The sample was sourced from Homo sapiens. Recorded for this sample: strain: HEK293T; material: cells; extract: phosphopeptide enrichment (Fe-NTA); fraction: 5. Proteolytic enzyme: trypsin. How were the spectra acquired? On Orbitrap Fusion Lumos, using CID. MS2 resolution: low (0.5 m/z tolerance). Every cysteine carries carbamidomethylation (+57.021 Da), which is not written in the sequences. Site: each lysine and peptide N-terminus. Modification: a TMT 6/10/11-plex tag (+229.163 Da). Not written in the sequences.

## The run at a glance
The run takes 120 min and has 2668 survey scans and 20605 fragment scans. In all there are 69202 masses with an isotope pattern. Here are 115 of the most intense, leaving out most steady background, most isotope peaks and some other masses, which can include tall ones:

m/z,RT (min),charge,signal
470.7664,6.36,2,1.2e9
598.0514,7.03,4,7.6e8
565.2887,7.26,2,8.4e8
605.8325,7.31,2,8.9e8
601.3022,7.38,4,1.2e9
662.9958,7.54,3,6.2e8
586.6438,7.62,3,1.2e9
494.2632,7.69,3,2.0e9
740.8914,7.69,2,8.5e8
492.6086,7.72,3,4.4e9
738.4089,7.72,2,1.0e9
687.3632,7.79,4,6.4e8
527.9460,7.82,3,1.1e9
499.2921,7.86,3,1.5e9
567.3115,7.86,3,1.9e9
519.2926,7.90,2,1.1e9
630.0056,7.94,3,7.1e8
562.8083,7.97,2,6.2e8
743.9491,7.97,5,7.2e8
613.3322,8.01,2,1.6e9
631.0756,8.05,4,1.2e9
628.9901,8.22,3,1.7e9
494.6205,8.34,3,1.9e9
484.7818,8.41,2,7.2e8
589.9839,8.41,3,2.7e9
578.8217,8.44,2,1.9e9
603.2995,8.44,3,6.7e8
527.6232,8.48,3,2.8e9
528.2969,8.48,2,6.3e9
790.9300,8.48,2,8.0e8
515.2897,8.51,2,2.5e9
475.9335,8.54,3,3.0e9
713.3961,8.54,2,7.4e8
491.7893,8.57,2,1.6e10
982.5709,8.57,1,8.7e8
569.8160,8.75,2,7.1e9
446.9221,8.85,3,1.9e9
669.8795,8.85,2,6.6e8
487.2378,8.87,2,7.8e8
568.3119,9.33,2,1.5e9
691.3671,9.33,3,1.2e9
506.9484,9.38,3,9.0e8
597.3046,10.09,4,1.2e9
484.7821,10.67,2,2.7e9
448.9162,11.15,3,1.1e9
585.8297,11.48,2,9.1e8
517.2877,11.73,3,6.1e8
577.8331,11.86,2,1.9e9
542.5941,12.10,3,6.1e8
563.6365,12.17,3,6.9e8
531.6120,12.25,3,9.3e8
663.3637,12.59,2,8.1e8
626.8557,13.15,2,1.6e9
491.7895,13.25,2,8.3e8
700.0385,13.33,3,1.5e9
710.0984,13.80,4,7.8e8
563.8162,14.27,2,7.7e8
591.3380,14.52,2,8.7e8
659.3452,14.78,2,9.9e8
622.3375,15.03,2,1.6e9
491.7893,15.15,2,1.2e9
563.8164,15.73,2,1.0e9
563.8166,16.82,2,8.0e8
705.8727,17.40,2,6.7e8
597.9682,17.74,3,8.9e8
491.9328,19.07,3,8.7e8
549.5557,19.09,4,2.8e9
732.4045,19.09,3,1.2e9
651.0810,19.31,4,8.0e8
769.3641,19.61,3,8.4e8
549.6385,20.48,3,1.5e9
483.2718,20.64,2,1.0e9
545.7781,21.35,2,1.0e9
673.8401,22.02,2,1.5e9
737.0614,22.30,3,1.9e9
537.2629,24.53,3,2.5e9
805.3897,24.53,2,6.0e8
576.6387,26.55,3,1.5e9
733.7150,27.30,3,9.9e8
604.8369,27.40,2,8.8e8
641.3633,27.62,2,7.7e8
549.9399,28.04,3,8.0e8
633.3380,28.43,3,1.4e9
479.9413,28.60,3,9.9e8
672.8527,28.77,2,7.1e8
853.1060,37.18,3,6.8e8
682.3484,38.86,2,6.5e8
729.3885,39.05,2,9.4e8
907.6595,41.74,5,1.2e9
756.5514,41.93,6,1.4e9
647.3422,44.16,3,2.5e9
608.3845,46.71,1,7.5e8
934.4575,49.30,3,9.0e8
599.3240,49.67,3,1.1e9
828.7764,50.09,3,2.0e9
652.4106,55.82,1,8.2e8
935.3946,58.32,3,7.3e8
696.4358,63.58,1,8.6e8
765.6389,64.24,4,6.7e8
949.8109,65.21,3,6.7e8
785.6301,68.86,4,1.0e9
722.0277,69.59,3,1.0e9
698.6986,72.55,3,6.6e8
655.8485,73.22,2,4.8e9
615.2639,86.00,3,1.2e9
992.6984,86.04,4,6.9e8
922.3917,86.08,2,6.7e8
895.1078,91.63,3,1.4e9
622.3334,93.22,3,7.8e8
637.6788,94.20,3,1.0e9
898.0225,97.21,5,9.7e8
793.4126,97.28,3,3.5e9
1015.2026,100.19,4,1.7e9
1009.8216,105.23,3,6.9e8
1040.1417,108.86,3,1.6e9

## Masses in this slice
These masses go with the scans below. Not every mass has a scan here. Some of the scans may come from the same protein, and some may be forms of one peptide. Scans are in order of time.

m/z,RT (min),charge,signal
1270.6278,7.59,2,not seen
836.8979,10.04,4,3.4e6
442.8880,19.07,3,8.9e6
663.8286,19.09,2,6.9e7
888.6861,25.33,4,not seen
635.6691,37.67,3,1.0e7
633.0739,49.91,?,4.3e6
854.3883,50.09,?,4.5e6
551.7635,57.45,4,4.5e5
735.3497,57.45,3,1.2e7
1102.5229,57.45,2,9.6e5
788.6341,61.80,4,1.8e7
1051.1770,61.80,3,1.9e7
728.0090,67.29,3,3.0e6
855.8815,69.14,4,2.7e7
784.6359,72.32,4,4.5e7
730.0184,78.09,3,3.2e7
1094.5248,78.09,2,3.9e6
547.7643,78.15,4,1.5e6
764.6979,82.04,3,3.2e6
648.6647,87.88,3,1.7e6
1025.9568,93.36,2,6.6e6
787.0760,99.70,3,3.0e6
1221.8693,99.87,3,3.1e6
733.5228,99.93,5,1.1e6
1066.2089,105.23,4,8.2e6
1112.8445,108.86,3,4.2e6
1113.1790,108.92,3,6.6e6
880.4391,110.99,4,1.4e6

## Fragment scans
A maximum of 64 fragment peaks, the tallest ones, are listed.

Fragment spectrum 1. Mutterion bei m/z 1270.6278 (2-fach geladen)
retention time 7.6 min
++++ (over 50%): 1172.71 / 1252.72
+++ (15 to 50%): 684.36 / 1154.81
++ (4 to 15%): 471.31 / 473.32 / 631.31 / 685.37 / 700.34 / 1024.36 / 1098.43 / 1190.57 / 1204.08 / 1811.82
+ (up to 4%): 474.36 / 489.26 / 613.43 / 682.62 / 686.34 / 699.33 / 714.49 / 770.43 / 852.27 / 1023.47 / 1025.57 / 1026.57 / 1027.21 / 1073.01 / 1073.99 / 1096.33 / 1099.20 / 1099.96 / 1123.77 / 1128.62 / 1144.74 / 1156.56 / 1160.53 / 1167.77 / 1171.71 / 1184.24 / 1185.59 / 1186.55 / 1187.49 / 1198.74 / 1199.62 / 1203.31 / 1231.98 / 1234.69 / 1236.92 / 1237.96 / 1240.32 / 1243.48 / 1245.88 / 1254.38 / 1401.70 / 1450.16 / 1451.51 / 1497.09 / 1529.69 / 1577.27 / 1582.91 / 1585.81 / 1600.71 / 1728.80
Proposed sequence: AAQQAASSSGQGQQAQT[+79.9663]PTGK
Estimated probability: 0.85
Alternative assignments: another sequence or form 0.15
From: Casein kinase I isoform alpha (CSNK1A1, P48729)
Assignments:
631.31	y4
714.49	y5-H3PO4
770.43	b6
1401.70	b13
1529.69	b14
1585.81	y14-H3PO4
1728.80	b16
1811.82	b17-H3PO4

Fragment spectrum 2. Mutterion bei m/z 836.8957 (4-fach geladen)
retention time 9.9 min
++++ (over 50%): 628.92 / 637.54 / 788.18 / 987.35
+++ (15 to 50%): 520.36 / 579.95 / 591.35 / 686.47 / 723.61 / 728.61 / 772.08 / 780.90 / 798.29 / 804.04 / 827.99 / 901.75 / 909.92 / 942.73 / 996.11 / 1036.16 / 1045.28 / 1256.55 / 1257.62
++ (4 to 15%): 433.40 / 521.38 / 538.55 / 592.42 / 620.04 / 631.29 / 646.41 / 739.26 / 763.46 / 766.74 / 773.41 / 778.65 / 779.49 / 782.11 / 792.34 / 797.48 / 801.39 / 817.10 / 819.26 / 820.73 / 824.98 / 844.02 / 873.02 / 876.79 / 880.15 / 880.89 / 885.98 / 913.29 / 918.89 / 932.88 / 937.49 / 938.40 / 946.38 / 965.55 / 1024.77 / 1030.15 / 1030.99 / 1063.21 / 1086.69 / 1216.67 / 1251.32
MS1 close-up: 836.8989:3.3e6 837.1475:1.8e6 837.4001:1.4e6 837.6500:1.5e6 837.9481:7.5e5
Proposed sequence: GNTES[+79.9663]KTDGDDTETVPSEQSHASGK
Estimated probability: 0.55
Alternative assignments: GNTESKT[+79.9663]DGDDTETVPSEQSHASGK 0.25; GNT[+79.9663]ESKTDGDDTETVPSEQSHASGK 0.20
From: Ribosome quality control complex subunit TCF25 (TCF25, Q9BQ70)
Assignments, assuming the first:
433.40	y2
520.36	y3
521.38	y3 iso1
579.95	b7-H3PO4(2+)
591.35	y4
592.42	y4 iso1
628.92	b7(2+) or y10(2+)
631.29	b4
637.54	b8-H3PO4(2+)
686.47	b8(2+)
723.61	b10-H3PO4(2+)
728.61	y5 or y12(2+)
780.90	b11-H3PO4(2+)
797.48	y6-H2O
798.29	b5
880.89	b12(2+)
901.75	y15(2+)
909.92	b22-H3PO4(3+)
918.89	b21(3+)
942.73	b22(3+) or y22-H2O(3+)
946.38	b14-H3PO4(2+)
987.35	y17(2+)
1036.16	b15-H2O(2+) or y18-H2O(2+)
1045.28	y18(2+) or b15(2+)
1086.69	y19-H2O(2+)
1216.67	b19-H3PO4(2+)
1256.55	y10 or b7

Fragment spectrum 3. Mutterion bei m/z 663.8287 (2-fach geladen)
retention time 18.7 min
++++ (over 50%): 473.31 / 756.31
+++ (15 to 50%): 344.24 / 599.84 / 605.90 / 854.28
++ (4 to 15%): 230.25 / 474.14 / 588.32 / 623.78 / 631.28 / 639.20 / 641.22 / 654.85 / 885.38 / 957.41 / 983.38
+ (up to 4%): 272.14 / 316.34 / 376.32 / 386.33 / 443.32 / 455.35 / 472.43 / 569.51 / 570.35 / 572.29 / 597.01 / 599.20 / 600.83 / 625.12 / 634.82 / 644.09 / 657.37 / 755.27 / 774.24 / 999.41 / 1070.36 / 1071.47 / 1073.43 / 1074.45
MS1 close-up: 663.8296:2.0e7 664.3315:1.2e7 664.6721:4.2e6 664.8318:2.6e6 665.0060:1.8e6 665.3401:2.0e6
Proposed sequence: NPMS[+79.9663]DPK
Estimated probability: 0.99
Alternative assignments: n/a
From: Nuclear pore complex protein Nup98-Nup96 (NUP98, P52948)
Assignments:
316.34	a1
344.24	b1
376.32	y1
473.31	y2
474.14	y2 iso1
572.29	b3
588.32	y3
641.22	b4-H3PO4
654.85	prec-H2O(2+)
657.37	y4-H3PO4
756.31	b5-H3PO4
854.28	b5
885.38	y6-H3PO4
983.38	y6

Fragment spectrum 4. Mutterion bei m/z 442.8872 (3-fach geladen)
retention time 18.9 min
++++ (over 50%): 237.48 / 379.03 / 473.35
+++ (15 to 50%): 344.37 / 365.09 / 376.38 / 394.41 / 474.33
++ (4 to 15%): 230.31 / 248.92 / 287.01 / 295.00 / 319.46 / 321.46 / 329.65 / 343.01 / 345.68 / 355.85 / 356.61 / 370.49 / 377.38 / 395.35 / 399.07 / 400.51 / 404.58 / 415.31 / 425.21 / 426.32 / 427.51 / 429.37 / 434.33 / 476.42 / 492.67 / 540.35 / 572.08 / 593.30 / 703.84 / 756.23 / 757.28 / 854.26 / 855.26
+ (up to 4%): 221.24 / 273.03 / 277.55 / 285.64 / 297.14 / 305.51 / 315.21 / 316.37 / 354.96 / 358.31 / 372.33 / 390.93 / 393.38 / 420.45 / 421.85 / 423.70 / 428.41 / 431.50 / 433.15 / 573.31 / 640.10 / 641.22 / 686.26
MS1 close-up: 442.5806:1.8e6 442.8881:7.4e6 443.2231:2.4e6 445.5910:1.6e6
Same neutral mass as scan 3, in a different charge state and at about the same time. Recurring here: that scan's b1, b5, y1 and y2.
Proposed sequence: NPMS[+79.9663]DPK
Estimated probability: 0.99
Alternative assignments: n/a
From: Nuclear pore complex protein Nup98-Nup96 (NUP98, P52948)
Assignments:
237.48	y2(2+)
316.37	a1
344.37	b1
370.49	b4(2+)
376.38	y1
377.38	y1 iso1
379.03	b5-H3PO4(2+)
473.35	y2
474.33	y2 iso1
854.26	b5
855.26	b5 iso1

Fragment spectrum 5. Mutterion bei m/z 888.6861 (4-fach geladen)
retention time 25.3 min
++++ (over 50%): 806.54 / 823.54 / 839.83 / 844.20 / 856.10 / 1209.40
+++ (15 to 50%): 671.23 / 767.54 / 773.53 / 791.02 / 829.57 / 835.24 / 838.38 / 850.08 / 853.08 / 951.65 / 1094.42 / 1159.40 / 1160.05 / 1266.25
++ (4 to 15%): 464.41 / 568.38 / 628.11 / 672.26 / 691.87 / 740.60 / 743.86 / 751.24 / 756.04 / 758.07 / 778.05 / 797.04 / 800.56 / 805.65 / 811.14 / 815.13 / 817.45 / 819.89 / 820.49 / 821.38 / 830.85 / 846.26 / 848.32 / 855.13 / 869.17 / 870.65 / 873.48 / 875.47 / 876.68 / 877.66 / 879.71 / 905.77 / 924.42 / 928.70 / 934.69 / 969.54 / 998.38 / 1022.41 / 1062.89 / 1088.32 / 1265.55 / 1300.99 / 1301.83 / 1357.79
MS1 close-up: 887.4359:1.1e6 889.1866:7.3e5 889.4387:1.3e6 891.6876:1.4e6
Proposed sequence: QQQQQQQQQQQQQQHSAVLALSPSQS[+79.9663]PR
Estimated probability: 0.45
Alternative assignments: QQQQQQQQQQQQQQHSAVLALS[+79.9663]PSQSPR 0.35; QQQQQQQQQQQQQQHSAVLALSPS[+79.9663]QSPR 0.15
From: Histone-lysine N-methyltransferase 2D (KMT2D, O14686)
Assignments, assuming the first:
568.38	y10(2+)
740.60	y7-H3PO4
751.24	y6
829.57	y15(2+)
838.38	y7
870.65	b5
924.42	y9-H3PO4
951.65	y8
1022.41	y9
1160.05	b17(2+)
1209.40	b18(2+)
1265.55	b19(2+)
1357.79	b21(2+)

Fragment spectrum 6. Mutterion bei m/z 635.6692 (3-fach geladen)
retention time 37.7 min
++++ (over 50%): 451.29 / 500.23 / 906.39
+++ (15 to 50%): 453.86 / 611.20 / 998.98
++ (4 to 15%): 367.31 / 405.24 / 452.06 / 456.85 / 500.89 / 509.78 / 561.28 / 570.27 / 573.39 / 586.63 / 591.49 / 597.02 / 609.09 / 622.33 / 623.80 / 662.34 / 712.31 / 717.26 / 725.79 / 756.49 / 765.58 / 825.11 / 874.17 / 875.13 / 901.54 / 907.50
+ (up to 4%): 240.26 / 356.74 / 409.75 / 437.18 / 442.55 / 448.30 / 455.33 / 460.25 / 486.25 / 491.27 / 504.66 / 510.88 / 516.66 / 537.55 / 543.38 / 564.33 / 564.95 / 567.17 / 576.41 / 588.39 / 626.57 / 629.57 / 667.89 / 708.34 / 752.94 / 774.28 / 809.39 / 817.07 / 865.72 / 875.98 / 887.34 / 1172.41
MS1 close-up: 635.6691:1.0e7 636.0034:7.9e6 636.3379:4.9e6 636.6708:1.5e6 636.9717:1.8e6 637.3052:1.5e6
Proposed sequence: AFVDRT[+79.9663]PPPAAVAQR
Estimated probability: 0.95
Alternative assignments: n/a
From: Tight junction-associated protein 1 (TJAP1, Q5JTD0)
Assignments:
356.74	y7(2+)
405.24	y8(2+)
448.30	b2
451.29	b6-H3PO4(2+)
453.86	y9(2+) or y12(3+)
455.33	y4-H2O
500.23	b6(2+) or b7-H3PO4(2+)
573.39	y11-H3PO4(2+)
597.02	b9-H3PO4(2+)
622.33	y11(2+)
662.34	b4
667.89	b11-H3PO4(2+)
712.31	y7
752.94	b13-H3PO4(2+)
809.39	y8
817.07	b14-H3PO4(2+)
901.54	b6-H3PO4
906.39	y9
907.50	y9 iso1

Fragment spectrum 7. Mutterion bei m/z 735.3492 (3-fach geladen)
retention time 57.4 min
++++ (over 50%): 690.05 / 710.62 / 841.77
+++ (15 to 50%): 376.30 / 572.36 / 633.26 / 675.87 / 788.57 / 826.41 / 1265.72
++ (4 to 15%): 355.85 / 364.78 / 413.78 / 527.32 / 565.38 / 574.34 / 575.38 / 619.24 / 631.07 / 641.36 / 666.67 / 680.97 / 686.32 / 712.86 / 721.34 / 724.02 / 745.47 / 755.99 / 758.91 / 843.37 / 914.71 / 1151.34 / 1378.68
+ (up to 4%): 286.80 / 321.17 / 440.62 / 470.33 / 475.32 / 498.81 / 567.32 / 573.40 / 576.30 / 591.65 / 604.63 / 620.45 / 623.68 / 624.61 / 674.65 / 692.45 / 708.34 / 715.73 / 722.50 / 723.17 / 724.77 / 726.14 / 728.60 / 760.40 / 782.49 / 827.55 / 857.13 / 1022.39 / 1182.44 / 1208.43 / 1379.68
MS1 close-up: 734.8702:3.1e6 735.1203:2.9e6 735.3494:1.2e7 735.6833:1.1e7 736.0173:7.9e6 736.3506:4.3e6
Proposed sequence: NWTEDM[+15.9949]EGGISS[+79.9663]PVK
Estimated probability: 0.98
Alternative assignments: n/a
From: Nuclear factor 1 C-type (NFIC, P08651)
Assignments:
286.80	y3(2+)
321.17	y4-H3PO4(2+)
364.78	y5-H3PO4(2+)
376.30	y1
413.78	y5(2+)
470.33	y6(2+)
475.32	y2
498.81	y7(2+)
527.32	y8(2+)
572.36	y3
573.40	y3 iso1
633.26	b9(2+)
641.36	y4-H3PO4
680.97	b10-H2O(2+)
690.05	b10(2+)
721.34	y4-H2O
722.50	y4-H2O iso1
728.60	y5-H3PO4
760.40	b4
826.41	y5
827.55	y5 iso1
841.77	y6-H3PO4
1022.39	b6
1151.34	b7
1208.43	b8
1265.72	b9
1378.68	b10
1379.68	b10 iso1

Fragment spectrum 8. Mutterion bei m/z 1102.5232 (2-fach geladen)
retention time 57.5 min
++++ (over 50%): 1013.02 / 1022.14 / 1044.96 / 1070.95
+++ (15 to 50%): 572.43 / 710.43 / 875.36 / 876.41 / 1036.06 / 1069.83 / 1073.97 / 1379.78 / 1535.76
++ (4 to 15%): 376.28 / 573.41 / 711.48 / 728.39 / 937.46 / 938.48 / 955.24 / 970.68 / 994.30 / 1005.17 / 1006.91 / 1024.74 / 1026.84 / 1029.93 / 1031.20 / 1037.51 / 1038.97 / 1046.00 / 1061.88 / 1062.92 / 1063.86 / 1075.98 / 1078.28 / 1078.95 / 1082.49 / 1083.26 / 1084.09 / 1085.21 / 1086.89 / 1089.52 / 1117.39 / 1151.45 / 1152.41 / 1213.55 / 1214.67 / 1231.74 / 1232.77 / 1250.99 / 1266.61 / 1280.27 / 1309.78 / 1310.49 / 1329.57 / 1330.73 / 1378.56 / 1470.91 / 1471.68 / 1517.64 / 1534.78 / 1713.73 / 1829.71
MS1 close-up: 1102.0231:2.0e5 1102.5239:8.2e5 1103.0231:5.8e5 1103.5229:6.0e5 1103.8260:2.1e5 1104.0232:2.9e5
The same neutral mass as scan 7, at another charge and at about the same time. Shared peaks include that scan's b6, b7, b10, y1 and y3.
Proposed sequence: NWTEDM[+15.9949]EGGISS[+79.9663]PVK
Estimated probability: 0.75
Alternative assignments: NWTEDM[+15.9949]EGGIS[+79.9663]SPVK 0.15
From: Nuclear factor 1 C-type (NFIC, P08651)
Assignments, assuming the first:
376.28	y1
572.43	y3
573.41	y3 iso1
728.39	y5-H3PO4
875.36	b5
876.41	b5 iso1
994.30	a6
1005.17	b6-NH3
1022.14	b6
1151.45	b7
1152.41	b7 iso1
1231.74	y10-H3PO4
1329.57	y10
1378.56	b10
1534.78	b12-H3PO4

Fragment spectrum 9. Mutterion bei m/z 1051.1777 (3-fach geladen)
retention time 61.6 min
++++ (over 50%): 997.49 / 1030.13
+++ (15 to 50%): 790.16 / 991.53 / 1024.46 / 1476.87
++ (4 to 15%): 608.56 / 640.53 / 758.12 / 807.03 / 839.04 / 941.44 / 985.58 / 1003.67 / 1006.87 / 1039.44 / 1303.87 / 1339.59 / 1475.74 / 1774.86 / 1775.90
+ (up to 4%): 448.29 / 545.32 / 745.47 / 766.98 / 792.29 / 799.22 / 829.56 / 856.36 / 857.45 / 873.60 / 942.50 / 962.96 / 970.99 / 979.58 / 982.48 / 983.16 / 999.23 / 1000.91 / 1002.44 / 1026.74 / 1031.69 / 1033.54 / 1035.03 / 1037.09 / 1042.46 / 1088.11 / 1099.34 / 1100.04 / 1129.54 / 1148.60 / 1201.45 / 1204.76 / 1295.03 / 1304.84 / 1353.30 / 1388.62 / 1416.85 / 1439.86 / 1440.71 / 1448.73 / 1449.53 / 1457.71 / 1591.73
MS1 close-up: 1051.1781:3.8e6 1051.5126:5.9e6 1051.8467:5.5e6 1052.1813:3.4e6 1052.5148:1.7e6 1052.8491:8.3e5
Proposed sequence: M[+15.9949]APTPIPTRS[+79.9663]PSDSSTASTPVAEQIER
Estimated probability: 0.90
Alternative assignments: M[+15.9949]APTPIPTRSPS[+79.9663]DSSTASTPVAEQIER 0.05
From: Drebrin (DBN1, Q16643)
Assignments, assuming the first:
448.29	b2
640.53	b10-H3PO4(2+)
790.16	b13-H3PO4(2+)
839.04	b13(2+)
856.36	b6
857.45	b6 iso1
941.44	y8
942.50	y8 iso1
1006.87	b18-H3PO4(2+)
1024.46	y9-H2O
1042.46	y9
1129.54	y10
1148.60	y21(2+)
1388.62	y13
1440.71	b26-H3PO4(2+)
1475.74	y14
1774.86	y17
1775.90	y17 iso1

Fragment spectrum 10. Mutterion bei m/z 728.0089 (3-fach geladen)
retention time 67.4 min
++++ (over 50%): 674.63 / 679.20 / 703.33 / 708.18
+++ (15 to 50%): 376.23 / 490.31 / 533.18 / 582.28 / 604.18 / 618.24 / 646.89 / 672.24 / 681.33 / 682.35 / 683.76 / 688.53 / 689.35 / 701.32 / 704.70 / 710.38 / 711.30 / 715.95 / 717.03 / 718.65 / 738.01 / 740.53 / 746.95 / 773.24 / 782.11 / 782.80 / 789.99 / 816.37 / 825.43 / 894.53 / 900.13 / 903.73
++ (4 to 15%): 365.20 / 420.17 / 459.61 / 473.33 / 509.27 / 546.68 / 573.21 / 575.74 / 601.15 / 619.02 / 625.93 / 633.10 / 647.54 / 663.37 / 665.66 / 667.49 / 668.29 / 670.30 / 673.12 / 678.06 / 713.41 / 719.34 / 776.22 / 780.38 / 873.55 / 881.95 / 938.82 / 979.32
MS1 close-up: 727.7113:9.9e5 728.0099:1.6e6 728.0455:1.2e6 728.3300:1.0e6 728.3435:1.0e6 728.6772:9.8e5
Proposed sequence: HSNS[+79.9663]NSVDDTIVALNMR
Estimated probability: 0.45
Alternative assignments: HS[+79.9663]NSNSVDDTIVALNMR 0.35; HSNSNS[+79.9663]VDDTIVALNMR 0.15
From: Nuclear pore complex protein Nup98-Nup96 (NUP98, P52948)
Assignments, assuming the first:
376.23	b5-H3PO4(2+)
420.17	y3
533.18	y4
575.74	b8(2+)
604.18	y5
667.49	y12(2+)
683.76	b10(2+)
703.33	y6
740.53	b11(2+)
776.22	b13-H3PO4(2+)
789.99	b12(2+)
816.37	y7 or b13-H2O(2+)
825.43	b13(2+)
881.95	b14(2+)
938.82	b15(2+)

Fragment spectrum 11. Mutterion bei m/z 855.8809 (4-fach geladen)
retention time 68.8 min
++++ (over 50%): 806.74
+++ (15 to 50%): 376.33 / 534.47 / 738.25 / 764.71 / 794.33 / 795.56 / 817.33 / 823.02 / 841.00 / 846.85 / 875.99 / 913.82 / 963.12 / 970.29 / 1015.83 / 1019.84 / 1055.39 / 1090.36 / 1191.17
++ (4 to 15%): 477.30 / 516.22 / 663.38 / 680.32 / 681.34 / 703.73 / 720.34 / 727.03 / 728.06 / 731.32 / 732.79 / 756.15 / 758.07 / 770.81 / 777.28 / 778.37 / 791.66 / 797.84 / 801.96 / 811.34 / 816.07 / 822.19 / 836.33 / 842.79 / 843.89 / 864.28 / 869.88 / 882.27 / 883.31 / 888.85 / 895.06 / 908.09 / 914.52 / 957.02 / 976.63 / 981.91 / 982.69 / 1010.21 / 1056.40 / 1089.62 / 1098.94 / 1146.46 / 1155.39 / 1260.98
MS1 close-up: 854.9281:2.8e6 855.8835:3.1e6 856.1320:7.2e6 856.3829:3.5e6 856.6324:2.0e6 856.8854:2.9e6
Proposed sequence: DS[+79.9663]QDASAEQSDHDDEVASLASASGGFGTK
Estimated probability: 0.60
Alternative assignments: DSQDAS[+79.9663]AEQSDHDDEVASLASASGGFGTK 0.30; DSQDASAEQS[+79.9663]DHDDEVASLASASGGFGTK 0.05
From: Enhancer of mRNA-decapping protein 4 (EDC4, Q6P2E9)
Assignments, assuming the first:
376.33	y1
477.30	y2
534.47	y3
663.38	y4-H2O
681.34	y4
970.29	b15(2+)
1019.84	b16(2+)
1055.39	b17(2+)
1098.94	b18(2+)
1191.17	b20(2+)

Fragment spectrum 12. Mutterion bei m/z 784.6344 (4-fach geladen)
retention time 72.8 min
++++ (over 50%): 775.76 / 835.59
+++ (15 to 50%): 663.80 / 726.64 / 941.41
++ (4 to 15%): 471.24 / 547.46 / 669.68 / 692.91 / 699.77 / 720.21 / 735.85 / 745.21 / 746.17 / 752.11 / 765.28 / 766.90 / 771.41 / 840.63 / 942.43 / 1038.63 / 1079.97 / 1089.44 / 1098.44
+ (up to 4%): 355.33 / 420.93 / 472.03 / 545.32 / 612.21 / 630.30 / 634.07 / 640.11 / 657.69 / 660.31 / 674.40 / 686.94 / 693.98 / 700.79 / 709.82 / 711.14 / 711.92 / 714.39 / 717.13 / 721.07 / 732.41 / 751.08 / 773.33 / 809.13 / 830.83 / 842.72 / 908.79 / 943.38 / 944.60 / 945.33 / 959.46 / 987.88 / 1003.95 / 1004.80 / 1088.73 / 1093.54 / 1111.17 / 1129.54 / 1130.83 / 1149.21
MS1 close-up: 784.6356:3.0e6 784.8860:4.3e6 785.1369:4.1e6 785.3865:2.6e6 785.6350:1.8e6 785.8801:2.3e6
Against scan 9, the neutral mass is about 16.00 Da lighter. Recurring here: that scan's y8 and y10. Moved by the same mass: scan 9's b6 to 840.63.
Proposed sequence: MAPTPIPTRS[+79.9663]PSDSSTASTPVAEQIER
Estimated probability: 0.60
Alternative assignments: MAPTPIPTRSPS[+79.9663]DSSTASTPVAEQIER 0.15; another sequence or form 0.25
From: Drebrin (DBN1, Q16643), if the peptide is right
Assignments, assuming the first:
545.32	y4
630.30	b4
674.40	y5
771.41	y22-H3PO4(3+)
840.63	b6
941.41	y8
942.43	y8 iso1
1129.54	y10

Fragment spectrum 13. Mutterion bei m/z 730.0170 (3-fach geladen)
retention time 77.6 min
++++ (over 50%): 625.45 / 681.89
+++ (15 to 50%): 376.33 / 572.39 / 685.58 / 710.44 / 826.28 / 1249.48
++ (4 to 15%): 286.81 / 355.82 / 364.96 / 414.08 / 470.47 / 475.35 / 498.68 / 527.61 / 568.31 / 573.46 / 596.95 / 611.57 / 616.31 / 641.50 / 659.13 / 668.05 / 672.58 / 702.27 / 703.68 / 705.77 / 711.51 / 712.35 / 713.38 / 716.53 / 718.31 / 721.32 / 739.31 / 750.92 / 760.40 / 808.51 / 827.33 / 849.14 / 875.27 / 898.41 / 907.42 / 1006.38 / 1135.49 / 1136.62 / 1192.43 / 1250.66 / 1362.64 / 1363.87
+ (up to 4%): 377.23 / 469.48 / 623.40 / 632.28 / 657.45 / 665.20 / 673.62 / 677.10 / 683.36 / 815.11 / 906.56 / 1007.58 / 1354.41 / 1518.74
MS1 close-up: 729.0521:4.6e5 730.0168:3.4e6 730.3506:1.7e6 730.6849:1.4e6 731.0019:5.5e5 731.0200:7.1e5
Relative to scan 7, the neutral mass is about 16.00 Da lighter. The peaks in common include scan 7's y1, y2, y3, y3(2+), y5, y6(2+), y7(2+) and y8(2+). Shifted by that mass, divided by the ion's charge: that scan's b6 to 1006.38, b7 to 1135.49, b8 to 1192.43, b9 to 1249.48, b9(2+) to 625.45.
Proposed sequence: NWTEDMEGGISS[+79.9663]PVK
Estimated probability: 0.95
Alternative assignments: n/a
From: Nuclear factor 1 C-type (NFIC, P08651)
Assignments:
286.81	y3(2+)
364.96	y5-H3PO4(2+)
376.33	y1
377.23	y1 iso1
470.47	y6(2+)
475.35	y2
498.68	y7(2+)
527.61	y8(2+)
568.31	b7(2+)
572.39	y3
573.46	y3 iso1
596.95	b8(2+)
616.31	b9-H2O(2+)
625.45	b9(2+)
641.50	y4-H3PO4
657.45	y10(2+)
681.89	b10(2+)
705.77	y11-H2O(2+)
716.53	b11-H2O(2+)
721.32	y4-H2O
739.31	y4
760.40	b4
826.28	y5
827.33	y5 iso1
875.27	b5
1006.38	b6
1135.49	b7
1136.62	b7 iso1
1192.43	b8
1249.48	b9
1250.66	b9 iso1
1362.64	b10
1518.74	b12-H3PO4

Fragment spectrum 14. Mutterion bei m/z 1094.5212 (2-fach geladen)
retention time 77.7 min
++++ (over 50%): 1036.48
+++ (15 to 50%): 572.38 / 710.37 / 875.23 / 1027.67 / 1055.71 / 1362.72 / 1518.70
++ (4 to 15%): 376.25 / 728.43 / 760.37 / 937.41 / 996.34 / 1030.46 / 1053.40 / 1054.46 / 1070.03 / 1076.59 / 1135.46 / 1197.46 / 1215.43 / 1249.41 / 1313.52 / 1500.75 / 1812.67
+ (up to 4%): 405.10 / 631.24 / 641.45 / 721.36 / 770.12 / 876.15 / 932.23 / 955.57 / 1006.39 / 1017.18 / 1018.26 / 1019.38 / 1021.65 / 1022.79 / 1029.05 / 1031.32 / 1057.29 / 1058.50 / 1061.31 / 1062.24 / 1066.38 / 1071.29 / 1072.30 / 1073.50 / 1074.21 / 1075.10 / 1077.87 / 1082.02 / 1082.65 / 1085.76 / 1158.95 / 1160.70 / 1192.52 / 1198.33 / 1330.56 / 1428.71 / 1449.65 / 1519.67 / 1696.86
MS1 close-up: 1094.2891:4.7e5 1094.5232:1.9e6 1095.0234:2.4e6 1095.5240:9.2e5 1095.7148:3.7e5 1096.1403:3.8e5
Same neutral mass as scan 13, at another charge and at about the same time. Recurring here: that scan's b5, b6, b7, b8, b9, b10, y1 and y3.
Proposed sequence: NWTEDMEGGISS[+79.9663]PVK
Estimated probability: 0.99
Alternative assignments: n/a
From: Nuclear factor 1 C-type (NFIC, P08651)
Assignments:
376.25	y1
572.38	y3
631.24	b3
641.45	y4-H3PO4
728.43	y5-H3PO4
760.37	b4
875.23	b5
876.15	b5 iso1
955.57	y8-H3PO4
996.34	y7
1006.39	b6
1036.48	y8-NH3
1053.40	y8
1135.46	b7
1192.52	b8
1215.43	y10-H3PO4
1249.41	b9
1313.52	y10
1330.56	y11-H3PO4
1362.72	b10
1428.71	y11
1449.65	b11
1518.70	b12-H3PO4
1519.67	b12-H3PO4 iso1
1812.67	b14

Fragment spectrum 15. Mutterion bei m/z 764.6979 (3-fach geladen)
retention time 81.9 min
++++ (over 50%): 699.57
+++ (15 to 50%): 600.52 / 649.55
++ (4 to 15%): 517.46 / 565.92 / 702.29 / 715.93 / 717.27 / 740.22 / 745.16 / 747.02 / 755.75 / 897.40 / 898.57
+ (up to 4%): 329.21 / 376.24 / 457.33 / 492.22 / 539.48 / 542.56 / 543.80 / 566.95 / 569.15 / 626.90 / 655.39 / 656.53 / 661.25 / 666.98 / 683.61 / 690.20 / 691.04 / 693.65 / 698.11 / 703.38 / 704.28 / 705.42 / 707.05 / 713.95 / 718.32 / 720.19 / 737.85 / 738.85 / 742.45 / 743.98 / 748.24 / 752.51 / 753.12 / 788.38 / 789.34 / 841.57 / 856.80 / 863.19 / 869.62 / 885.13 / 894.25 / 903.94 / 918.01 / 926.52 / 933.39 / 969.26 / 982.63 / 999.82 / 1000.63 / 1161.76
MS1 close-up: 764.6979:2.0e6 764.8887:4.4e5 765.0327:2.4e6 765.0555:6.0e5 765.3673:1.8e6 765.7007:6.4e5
Proposed sequence: LNPYPT[+79.9663]PS[+79.9663]PPHPLYPGR
Estimated probability: 0.99
Alternative assignments: n/a
From: Tight junction-associated protein 1 (TJAP1, Q5JTD0)
Assignments:
329.21	y3
517.46	y9(2+)
600.52	y11-H3PO4(2+)
649.55	y11(2+)
691.04	y12-H3PO4(2+)
699.57	b4-H2O
702.29	y6
703.38	y6 iso1
717.27	b4
718.32	b4 iso1
740.22	y12(2+)
747.02	b11-H3PO4(2+)
897.40	b6-H3PO4
898.57	b6-H3PO4 iso1
926.52	y16-H3PO4(2+)
933.39	b14-H3PO4(2+)

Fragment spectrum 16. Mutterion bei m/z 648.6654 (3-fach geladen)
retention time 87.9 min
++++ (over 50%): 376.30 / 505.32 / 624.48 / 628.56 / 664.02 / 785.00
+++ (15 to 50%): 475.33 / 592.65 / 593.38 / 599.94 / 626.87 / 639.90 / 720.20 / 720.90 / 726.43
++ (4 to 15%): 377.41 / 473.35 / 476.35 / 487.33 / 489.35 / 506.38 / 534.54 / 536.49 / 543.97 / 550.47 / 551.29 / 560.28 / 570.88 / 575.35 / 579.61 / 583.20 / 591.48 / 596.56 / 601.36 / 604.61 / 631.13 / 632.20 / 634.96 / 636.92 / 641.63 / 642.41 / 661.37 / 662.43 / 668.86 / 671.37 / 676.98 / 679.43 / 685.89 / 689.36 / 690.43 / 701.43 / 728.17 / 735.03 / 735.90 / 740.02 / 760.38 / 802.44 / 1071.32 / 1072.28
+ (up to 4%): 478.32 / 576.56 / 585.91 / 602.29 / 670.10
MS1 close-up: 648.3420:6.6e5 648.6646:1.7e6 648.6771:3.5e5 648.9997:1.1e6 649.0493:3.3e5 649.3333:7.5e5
Proposed sequence: DTTS[+79.9663]PMELAALEK
Estimated probability: 0.65
Alternative assignments: DTT[+79.9663]SPMELAALEK 0.10; DT[+79.9663]TSPMELAALEK 0.10
From: Phosphofurin acidic cluster sorting protein 1 (PACS1, Q6VY07)
Assignments, assuming the first:
376.30	y1
377.41	y1 iso1
487.33	b7-H3PO4(2+) or y2-H2O
505.32	y2
506.38	y2 iso1
536.49	b7(2+)
543.97	b8-H3PO4(2+)
592.65	b8(2+)
601.36	y3-NH3
628.56	b9(2+)
664.02	b10(2+)
689.36	y4
690.43	y4 iso1
720.20	b11(2+)
735.90	b12-H3PO4(2+)
760.38	y5
785.00	b12(2+)
1071.32	b7
1072.28	b7 iso1

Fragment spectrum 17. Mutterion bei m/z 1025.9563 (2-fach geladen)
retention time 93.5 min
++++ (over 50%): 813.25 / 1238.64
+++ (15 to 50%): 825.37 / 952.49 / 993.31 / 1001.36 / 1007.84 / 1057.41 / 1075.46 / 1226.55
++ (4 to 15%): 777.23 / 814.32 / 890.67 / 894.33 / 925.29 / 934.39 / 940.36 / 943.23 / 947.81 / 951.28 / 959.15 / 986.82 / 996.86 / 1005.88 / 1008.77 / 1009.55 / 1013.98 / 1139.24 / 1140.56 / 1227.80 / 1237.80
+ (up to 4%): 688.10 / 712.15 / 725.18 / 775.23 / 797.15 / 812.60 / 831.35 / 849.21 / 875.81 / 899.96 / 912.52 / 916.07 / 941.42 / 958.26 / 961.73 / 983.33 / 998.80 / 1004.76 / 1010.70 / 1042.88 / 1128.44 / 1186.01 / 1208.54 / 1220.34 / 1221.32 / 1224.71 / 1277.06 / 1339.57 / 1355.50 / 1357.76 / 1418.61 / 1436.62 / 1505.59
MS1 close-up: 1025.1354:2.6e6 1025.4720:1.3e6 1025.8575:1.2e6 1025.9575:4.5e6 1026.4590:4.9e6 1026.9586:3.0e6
Proposed sequence: SS[+79.9663]LDLSYYPTSSSTSF
Estimated probability: 0.60
Alternative assignments: S[+79.9663]SLDLSYYPTSSSTSF 0.30
From: Emerin (EMD, P50402)
Assignments, assuming the first:
712.15	b4
813.25	y8
825.37	b5
894.33	b6-H2O
912.52	b6
1057.41	b7-H2O
1075.46	b7
1140.56	b8-H3PO4
1208.54	y11-H2O
1226.55	y11
1238.64	b8
1339.57	y12
1418.61	b10-H2O
1505.59	b11-H2O

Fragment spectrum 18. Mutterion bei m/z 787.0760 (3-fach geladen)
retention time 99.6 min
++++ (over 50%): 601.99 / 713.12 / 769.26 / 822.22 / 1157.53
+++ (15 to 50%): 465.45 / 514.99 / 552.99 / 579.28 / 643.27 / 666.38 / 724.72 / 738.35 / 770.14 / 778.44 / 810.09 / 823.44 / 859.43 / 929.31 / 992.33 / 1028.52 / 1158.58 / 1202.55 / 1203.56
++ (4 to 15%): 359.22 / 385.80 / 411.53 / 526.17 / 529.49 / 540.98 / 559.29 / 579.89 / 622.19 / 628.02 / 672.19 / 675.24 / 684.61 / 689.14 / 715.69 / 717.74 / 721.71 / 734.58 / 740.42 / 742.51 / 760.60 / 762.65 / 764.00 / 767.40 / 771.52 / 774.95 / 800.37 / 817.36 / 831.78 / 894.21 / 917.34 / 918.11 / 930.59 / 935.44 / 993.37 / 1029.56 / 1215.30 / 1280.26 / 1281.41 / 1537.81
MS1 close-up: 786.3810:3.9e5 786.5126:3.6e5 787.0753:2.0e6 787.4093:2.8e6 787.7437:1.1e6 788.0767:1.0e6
Proposed sequence: SLELQEVEPLGLPQAS[+79.9663]PSR
Estimated probability: 0.95
Alternative assignments: n/a
From: Enhancer of mRNA-decapping protein 4 (EDC4, Q6P2E9)
Assignments:
359.22	y3
411.53	y7(2+)
526.17	y4
552.99	y11-H3PO4(2+) or y10(2+)
559.29	b3
579.28	b8(2+) or y5-H2O
601.99	y11(2+)
628.02	b9(2+)
666.38	y12(2+)
672.19	b4
675.24	b10-H2O(2+)
684.61	b10(2+)
713.12	b11(2+)
715.69	y13(2+)
769.26	b12(2+)
771.52	y14-H2O(2+)
800.37	b5
822.22	y7
929.31	b6
935.44	y8
992.33	y9
993.37	y9 iso1
1028.52	b7
1029.56	b7 iso1
1157.53	b8
1158.58	b8 iso1
1202.55	y11
1203.56	y11 iso1
1537.81	b12

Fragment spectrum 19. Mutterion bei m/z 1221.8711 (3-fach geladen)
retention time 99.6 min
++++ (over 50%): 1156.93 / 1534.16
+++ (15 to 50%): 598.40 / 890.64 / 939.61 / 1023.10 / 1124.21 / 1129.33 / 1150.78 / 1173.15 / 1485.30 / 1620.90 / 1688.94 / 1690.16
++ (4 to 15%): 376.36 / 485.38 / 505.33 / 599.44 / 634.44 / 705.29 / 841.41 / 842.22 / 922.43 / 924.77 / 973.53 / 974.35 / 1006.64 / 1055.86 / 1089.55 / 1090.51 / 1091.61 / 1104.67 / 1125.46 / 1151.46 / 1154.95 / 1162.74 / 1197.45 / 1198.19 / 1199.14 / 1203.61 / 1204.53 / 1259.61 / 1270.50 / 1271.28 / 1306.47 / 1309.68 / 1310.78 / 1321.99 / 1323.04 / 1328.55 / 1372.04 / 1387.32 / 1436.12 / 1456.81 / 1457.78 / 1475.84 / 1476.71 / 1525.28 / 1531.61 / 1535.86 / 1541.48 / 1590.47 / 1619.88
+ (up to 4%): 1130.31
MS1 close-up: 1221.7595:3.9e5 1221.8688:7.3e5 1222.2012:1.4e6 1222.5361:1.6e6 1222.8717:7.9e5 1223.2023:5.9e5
Proposed sequence: AALIPGGLSDGQFYS[+79.9663]PPES[+79.9663]EAGS[+79.9663]EEAEEK
Estimated probability: 0.90
Alternative assignments: n/a
From: STARD3 N-terminal-like protein (STARD3NL, O95772)
Assignments:
376.36	y1
485.38	b3
505.33	y2
598.40	b4
599.44	b4 iso1
634.44	y3
705.29	y4
890.64	y14-H3PO4(2+) or y13(2+)
939.61	y14(2+)
974.35	y15-H3PO4(2+)
1006.64	b18-H3PO4(2+)
1023.10	y15(2+)
1055.86	b18(2+) or y16-H3PO4(2+)
1089.55	y8-H3PO4
1090.51	y8-H3PO4 iso1
1104.67	y16(2+)
1203.61	b20(2+)
1270.50	y19(2+)
1309.68	b12
1436.12	y24-H3PO4(2+)
1456.81	b13
1457.78	b13 iso1
1485.30	y24(2+)
1531.61	b27-H3PO4(2+)
1619.88	b14
1688.94	b15-H3PO4

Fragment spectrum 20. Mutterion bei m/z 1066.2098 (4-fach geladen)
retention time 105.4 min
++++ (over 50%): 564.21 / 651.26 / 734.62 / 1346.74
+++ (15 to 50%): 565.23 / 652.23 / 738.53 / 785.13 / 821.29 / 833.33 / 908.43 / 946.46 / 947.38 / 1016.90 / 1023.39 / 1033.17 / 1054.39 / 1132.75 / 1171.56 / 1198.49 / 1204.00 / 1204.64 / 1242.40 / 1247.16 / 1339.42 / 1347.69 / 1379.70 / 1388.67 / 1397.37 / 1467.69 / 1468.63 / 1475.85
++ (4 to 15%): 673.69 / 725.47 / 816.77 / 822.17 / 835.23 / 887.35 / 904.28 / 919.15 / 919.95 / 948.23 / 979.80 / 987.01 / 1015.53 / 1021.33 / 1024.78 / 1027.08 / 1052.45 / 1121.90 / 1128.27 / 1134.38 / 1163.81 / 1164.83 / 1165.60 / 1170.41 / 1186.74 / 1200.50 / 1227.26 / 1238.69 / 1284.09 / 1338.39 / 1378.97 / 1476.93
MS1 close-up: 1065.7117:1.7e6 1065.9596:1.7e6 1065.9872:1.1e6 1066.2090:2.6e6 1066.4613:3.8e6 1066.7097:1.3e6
Proposed sequence: TADAMNLSVDVESS[+79.9663]QDGDSDEDTTPSLDFSGLSPYER picked at isotope +2
Estimated probability: 0.25
Alternative assignments: TADAMNLSVDVES[+79.9663]SQDGDSDEDTTPSLDFSGLSPYER picked at isotope +2 0.20; TADAMNLSVDVESSQDGDS[+79.9663]DEDTTPSLDFSGLSPYER picked at isotope +2 0.15; TADAMNLSVDVESSQDGDSDEDTT[+79.9663]PSLDFSGLSPYER picked at isotope +2 0.15; another sequence or form 0.25
From: WD repeat-containing protein 76 (WDR76, Q9H967), if the peptide is right
Assignments, assuming the first:
564.21	y4
565.23	y4 iso1
651.26	y5
652.23	y5 iso1
734.62	y13(2+)
821.29	y7
822.17	y7 iso1
833.33	b6
908.43	y8
946.46	b7
947.38	b7 iso1
1170.41	y10
1238.69	b21(2+)
1247.16	b22-H3PO4(2+)
1346.74	b23(2+) or b11
1467.69	y13
1468.63	y13 iso1

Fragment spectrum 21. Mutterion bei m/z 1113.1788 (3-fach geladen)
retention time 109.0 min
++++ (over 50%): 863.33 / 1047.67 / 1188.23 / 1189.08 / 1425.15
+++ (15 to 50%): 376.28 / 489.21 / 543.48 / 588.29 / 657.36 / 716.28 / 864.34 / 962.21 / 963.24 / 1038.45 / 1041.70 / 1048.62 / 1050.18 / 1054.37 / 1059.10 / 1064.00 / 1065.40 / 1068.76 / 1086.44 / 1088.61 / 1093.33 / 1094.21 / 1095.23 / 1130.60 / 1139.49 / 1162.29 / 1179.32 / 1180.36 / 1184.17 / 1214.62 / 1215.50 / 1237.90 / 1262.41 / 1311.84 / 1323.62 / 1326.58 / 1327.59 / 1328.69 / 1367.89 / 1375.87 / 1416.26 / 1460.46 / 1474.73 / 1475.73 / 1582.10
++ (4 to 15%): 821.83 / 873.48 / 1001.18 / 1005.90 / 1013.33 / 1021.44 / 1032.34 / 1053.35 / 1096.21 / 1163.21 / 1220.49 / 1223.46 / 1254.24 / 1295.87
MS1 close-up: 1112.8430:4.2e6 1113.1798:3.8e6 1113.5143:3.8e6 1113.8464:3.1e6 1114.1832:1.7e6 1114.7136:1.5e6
Proposed sequence: ITVNPDSEELFS[+79.9663]DN[+0.9840]ENNFVFQVANER
Estimated probability: 0.30
Alternative assignments: ITVNPDSEELFS[+79.9663]DNEN[+0.9840]NFVFQVANER 0.30; ITVN[+0.9840]PDSEELFS[+79.9663]DNENNFVFQVANER 0.15; another sequence or form 0.25
From: Breast cancer type 2 susceptibility protein (BRCA2, P51587), if the peptide is right
Assignments, assuming the first:
489.21	y4
543.48	b3 or b8(2+)
588.29	y5
657.36	b4
716.28	y6
863.33	y7
864.34	y7 iso1
962.21	y8
1001.18	b15(2+)
1005.90	y16(2+)
1139.49	b18-H3PO4(2+)
1188.23	b18(2+)
1214.62	b9
1215.50	b9 iso1
1223.46	y10
1237.90	b19(2+)
1262.41	b20-H3PO4(2+)
1311.84	b20(2+)
1326.58	b21-H3PO4(2+)
1327.59	b10
1328.69	b10 iso1
1375.87	b21(2+)
1416.26	b22-H2O(2+)
1425.15	b22(2+)
1474.73	b11
1475.73	b11 iso1
1582.10	b25(2+)

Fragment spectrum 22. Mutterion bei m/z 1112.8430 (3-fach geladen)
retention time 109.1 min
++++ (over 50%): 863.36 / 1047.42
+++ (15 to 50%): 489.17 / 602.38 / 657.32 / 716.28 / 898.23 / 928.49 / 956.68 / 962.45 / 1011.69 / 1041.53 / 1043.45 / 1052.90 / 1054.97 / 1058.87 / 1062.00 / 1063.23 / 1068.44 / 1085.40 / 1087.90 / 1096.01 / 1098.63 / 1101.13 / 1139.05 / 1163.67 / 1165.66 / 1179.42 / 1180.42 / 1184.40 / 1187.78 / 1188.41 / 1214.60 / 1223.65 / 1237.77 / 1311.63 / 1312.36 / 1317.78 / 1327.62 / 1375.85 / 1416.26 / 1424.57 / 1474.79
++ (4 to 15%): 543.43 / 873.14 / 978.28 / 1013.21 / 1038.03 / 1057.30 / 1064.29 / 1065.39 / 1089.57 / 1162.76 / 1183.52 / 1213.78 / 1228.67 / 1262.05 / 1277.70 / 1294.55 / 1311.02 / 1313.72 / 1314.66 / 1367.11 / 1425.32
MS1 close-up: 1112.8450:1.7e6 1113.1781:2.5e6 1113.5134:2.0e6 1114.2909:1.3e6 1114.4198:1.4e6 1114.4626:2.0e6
Proposed sequence: ITVNPDSEELFS[+79.9663]DNENNFVFQVANER
Estimated probability: 0.90
Alternative assignments: n/a
From: Breast cancer type 2 susceptibility protein (BRCA2, P51587)
Assignments:
489.17	y4
543.43	b3 or b8(2+)
657.32	b4
716.28	y6
863.36	y7
928.49	a7
962.45	y8
1062.00	y17(2+)
1068.44	b8-NH3
1139.05	b18-H3PO4(2+)
1188.41	b18(2+) or b19-H3PO4(2+)
1214.60	b9
1223.65	y10
1228.67	b19-H2O(2+)
1237.77	b19(2+)
1262.05	b20-H3PO4(2+)
1311.02	b20(2+)
1327.62	b10
1375.85	b22-H3PO4(2+)
1424.57	b22(2+)
1474.79	b11

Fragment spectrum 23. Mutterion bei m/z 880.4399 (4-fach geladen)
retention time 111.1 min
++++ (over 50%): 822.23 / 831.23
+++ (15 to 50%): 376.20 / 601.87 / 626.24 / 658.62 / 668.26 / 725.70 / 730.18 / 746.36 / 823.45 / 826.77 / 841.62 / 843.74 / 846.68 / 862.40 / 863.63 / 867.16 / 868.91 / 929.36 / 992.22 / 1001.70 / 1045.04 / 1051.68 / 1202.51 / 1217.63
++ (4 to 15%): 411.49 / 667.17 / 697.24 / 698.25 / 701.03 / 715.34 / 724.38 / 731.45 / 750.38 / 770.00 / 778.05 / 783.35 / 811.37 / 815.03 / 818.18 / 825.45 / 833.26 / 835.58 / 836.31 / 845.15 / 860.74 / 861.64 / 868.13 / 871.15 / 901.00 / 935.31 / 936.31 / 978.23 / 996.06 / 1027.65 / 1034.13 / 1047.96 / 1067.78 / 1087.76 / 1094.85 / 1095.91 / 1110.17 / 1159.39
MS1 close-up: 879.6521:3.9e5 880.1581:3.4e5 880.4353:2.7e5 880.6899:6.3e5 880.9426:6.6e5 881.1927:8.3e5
Proposed sequence: GPGQVPTATS[+79.9663]ALSLELQEVEPLGLPQAS[+79.9663]PSR
Estimated probability: 0.25
Alternative assignments: GPGQVPTATSALS[+79.9663]LELQEVEPLGLPQAS[+79.9663]PSR 0.20; GPGQVPT[+79.9663]ATSALSLELQEVEPLGLPQAS[+79.9663]PSR 0.15; GPGQVPTAT[+79.9663]SALSLELQEVEPLGLPQAS[+79.9663]PSR 0.10; another sequence or form 0.30
From: Enhancer of mRNA-decapping protein 4 (EDC4, Q6P2E9), if the peptide is right
Assignments, assuming the first:
601.87	y11(2+)
668.26	b5
822.23	y7
901.00	y16(2+)
935.31	y8
992.22	y9
996.06	b18-H3PO4(2+)
1045.04	b18(2+)
1110.17	b20-H3PO4(2+)
1202.51	y11

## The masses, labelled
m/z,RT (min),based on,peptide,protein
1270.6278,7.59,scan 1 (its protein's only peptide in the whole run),AAQQAASSSGQGQQAQT[+79.9663]PTGK,CSNK1A1 (rests on one peptide)
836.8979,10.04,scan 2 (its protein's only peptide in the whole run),GNTES[+79.9663]KTDGDDTETVPSEQSHASGK (site uncertain),TCF25 (rests on one peptide)
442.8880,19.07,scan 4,NPMS[+79.9663]DPK,NUP98
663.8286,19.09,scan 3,NPMS[+79.9663]DPK,NUP98
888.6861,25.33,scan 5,QQQQQQQQQQQQQQHSAVLALSPSQS[+79.9663]PR (site uncertain),KMT2D
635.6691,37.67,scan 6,AFVDRT[+79.9663]PPPAAVAQR,TJAP1
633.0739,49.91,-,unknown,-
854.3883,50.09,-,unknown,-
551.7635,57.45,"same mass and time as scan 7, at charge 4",NWTEDM[+15.9949]EGGISS[+79.9663]PVK,NFIC
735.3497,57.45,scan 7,NWTEDM[+15.9949]EGGISS[+79.9663]PVK,NFIC
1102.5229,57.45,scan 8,NWTEDM[+15.9949]EGGISS[+79.9663]PVK (site uncertain),NFIC
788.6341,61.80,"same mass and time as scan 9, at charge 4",M[+15.9949]APTPIPTRS[+79.9663]PSDSSTASTPVAEQIER (site uncertain),DBN1
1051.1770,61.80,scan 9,M[+15.9949]APTPIPTRS[+79.9663]PSDSSTASTPVAEQIER (site uncertain),DBN1
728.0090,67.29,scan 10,HSNS[+79.9663]NSVDDTIVALNMR (site uncertain),NUP98
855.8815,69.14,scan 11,DS[+79.9663]QDASAEQSDHDDEVASLASASGGFGTK (site uncertain),EDC4
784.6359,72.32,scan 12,MAPTPIPTRS[+79.9663]PSDSSTASTPVAEQIER (uncertain),"DBN1, if the peptide is right"
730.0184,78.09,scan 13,NWTEDMEGGISS[+79.9663]PVK,NFIC
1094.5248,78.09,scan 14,NWTEDMEGGISS[+79.9663]PVK,NFIC
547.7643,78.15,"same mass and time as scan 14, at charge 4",NWTEDMEGGISS[+79.9663]PVK,NFIC
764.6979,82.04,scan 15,LNPYPT[+79.9663]PS[+79.9663]PPHPLYPGR,TJAP1
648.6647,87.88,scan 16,DTTS[+79.9663]PMELAALEK (site uncertain),PACS1
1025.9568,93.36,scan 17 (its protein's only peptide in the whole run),SS[+79.9663]LDLSYYPTSSSTSF (site uncertain),EMD (rests on one peptide)
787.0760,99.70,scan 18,SLELQEVEPLGLPQAS[+79.9663]PSR,EDC4
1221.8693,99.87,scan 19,AALIPGGLSDGQFYS[+79.9663]PPES[+79.9663]EAGS[+79.9663]EEAEEK,STARD3NL
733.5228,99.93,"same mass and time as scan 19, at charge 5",AALIPGGLSDGQFYS[+79.9663]PPES[+79.9663]EAGS[+79.9663]EEAEEK,STARD3NL
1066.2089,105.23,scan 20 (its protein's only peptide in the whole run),TADAMNLSVDVESS[+79.9663]QDGDSDEDTTPSLDFSGLSPYER picked at isotope +2 (only a guess),"WDR76, if the peptide is right (rests on one peptide)"
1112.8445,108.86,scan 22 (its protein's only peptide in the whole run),ITVNPDSEELFS[+79.9663]DNENNFVFQVANER,BRCA2 (rests on one peptide)
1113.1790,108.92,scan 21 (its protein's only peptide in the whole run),ITVNPDSEELFS[+79.9663]DN[+0.9840]ENNFVFQVANER (only a guess),"BRCA2, if the peptide is right (rests on one peptide)"
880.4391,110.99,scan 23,GPGQVPTATS[+79.9663]ALSLELQEVEPLGLPQAS[+79.9663]PSR (only a guess),"EDC4, if the peptide is right"

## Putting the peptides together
- Scans 3, 4 and 10: 2 peptides of Nuclear pore complex protein Nup98-Nup96 (NUP98, P52948). These scans cover residues 521-527 and 678-694 of its 1817 residues.
- Scans 6 and 15: 2 peptides of Tight junction-associated protein 1 (TJAP1, Q5JTD0). These scans cover residues 313-329 and 417-431 of its 557 residues.
- Scans 11 and 18: 2 peptides of Enhancer of mRNA-decapping protein 4 (EDC4, Q6P2E9). These scans cover residues 708-726 and 870-898 of its 1401 residues. Scan 23 may belong here too.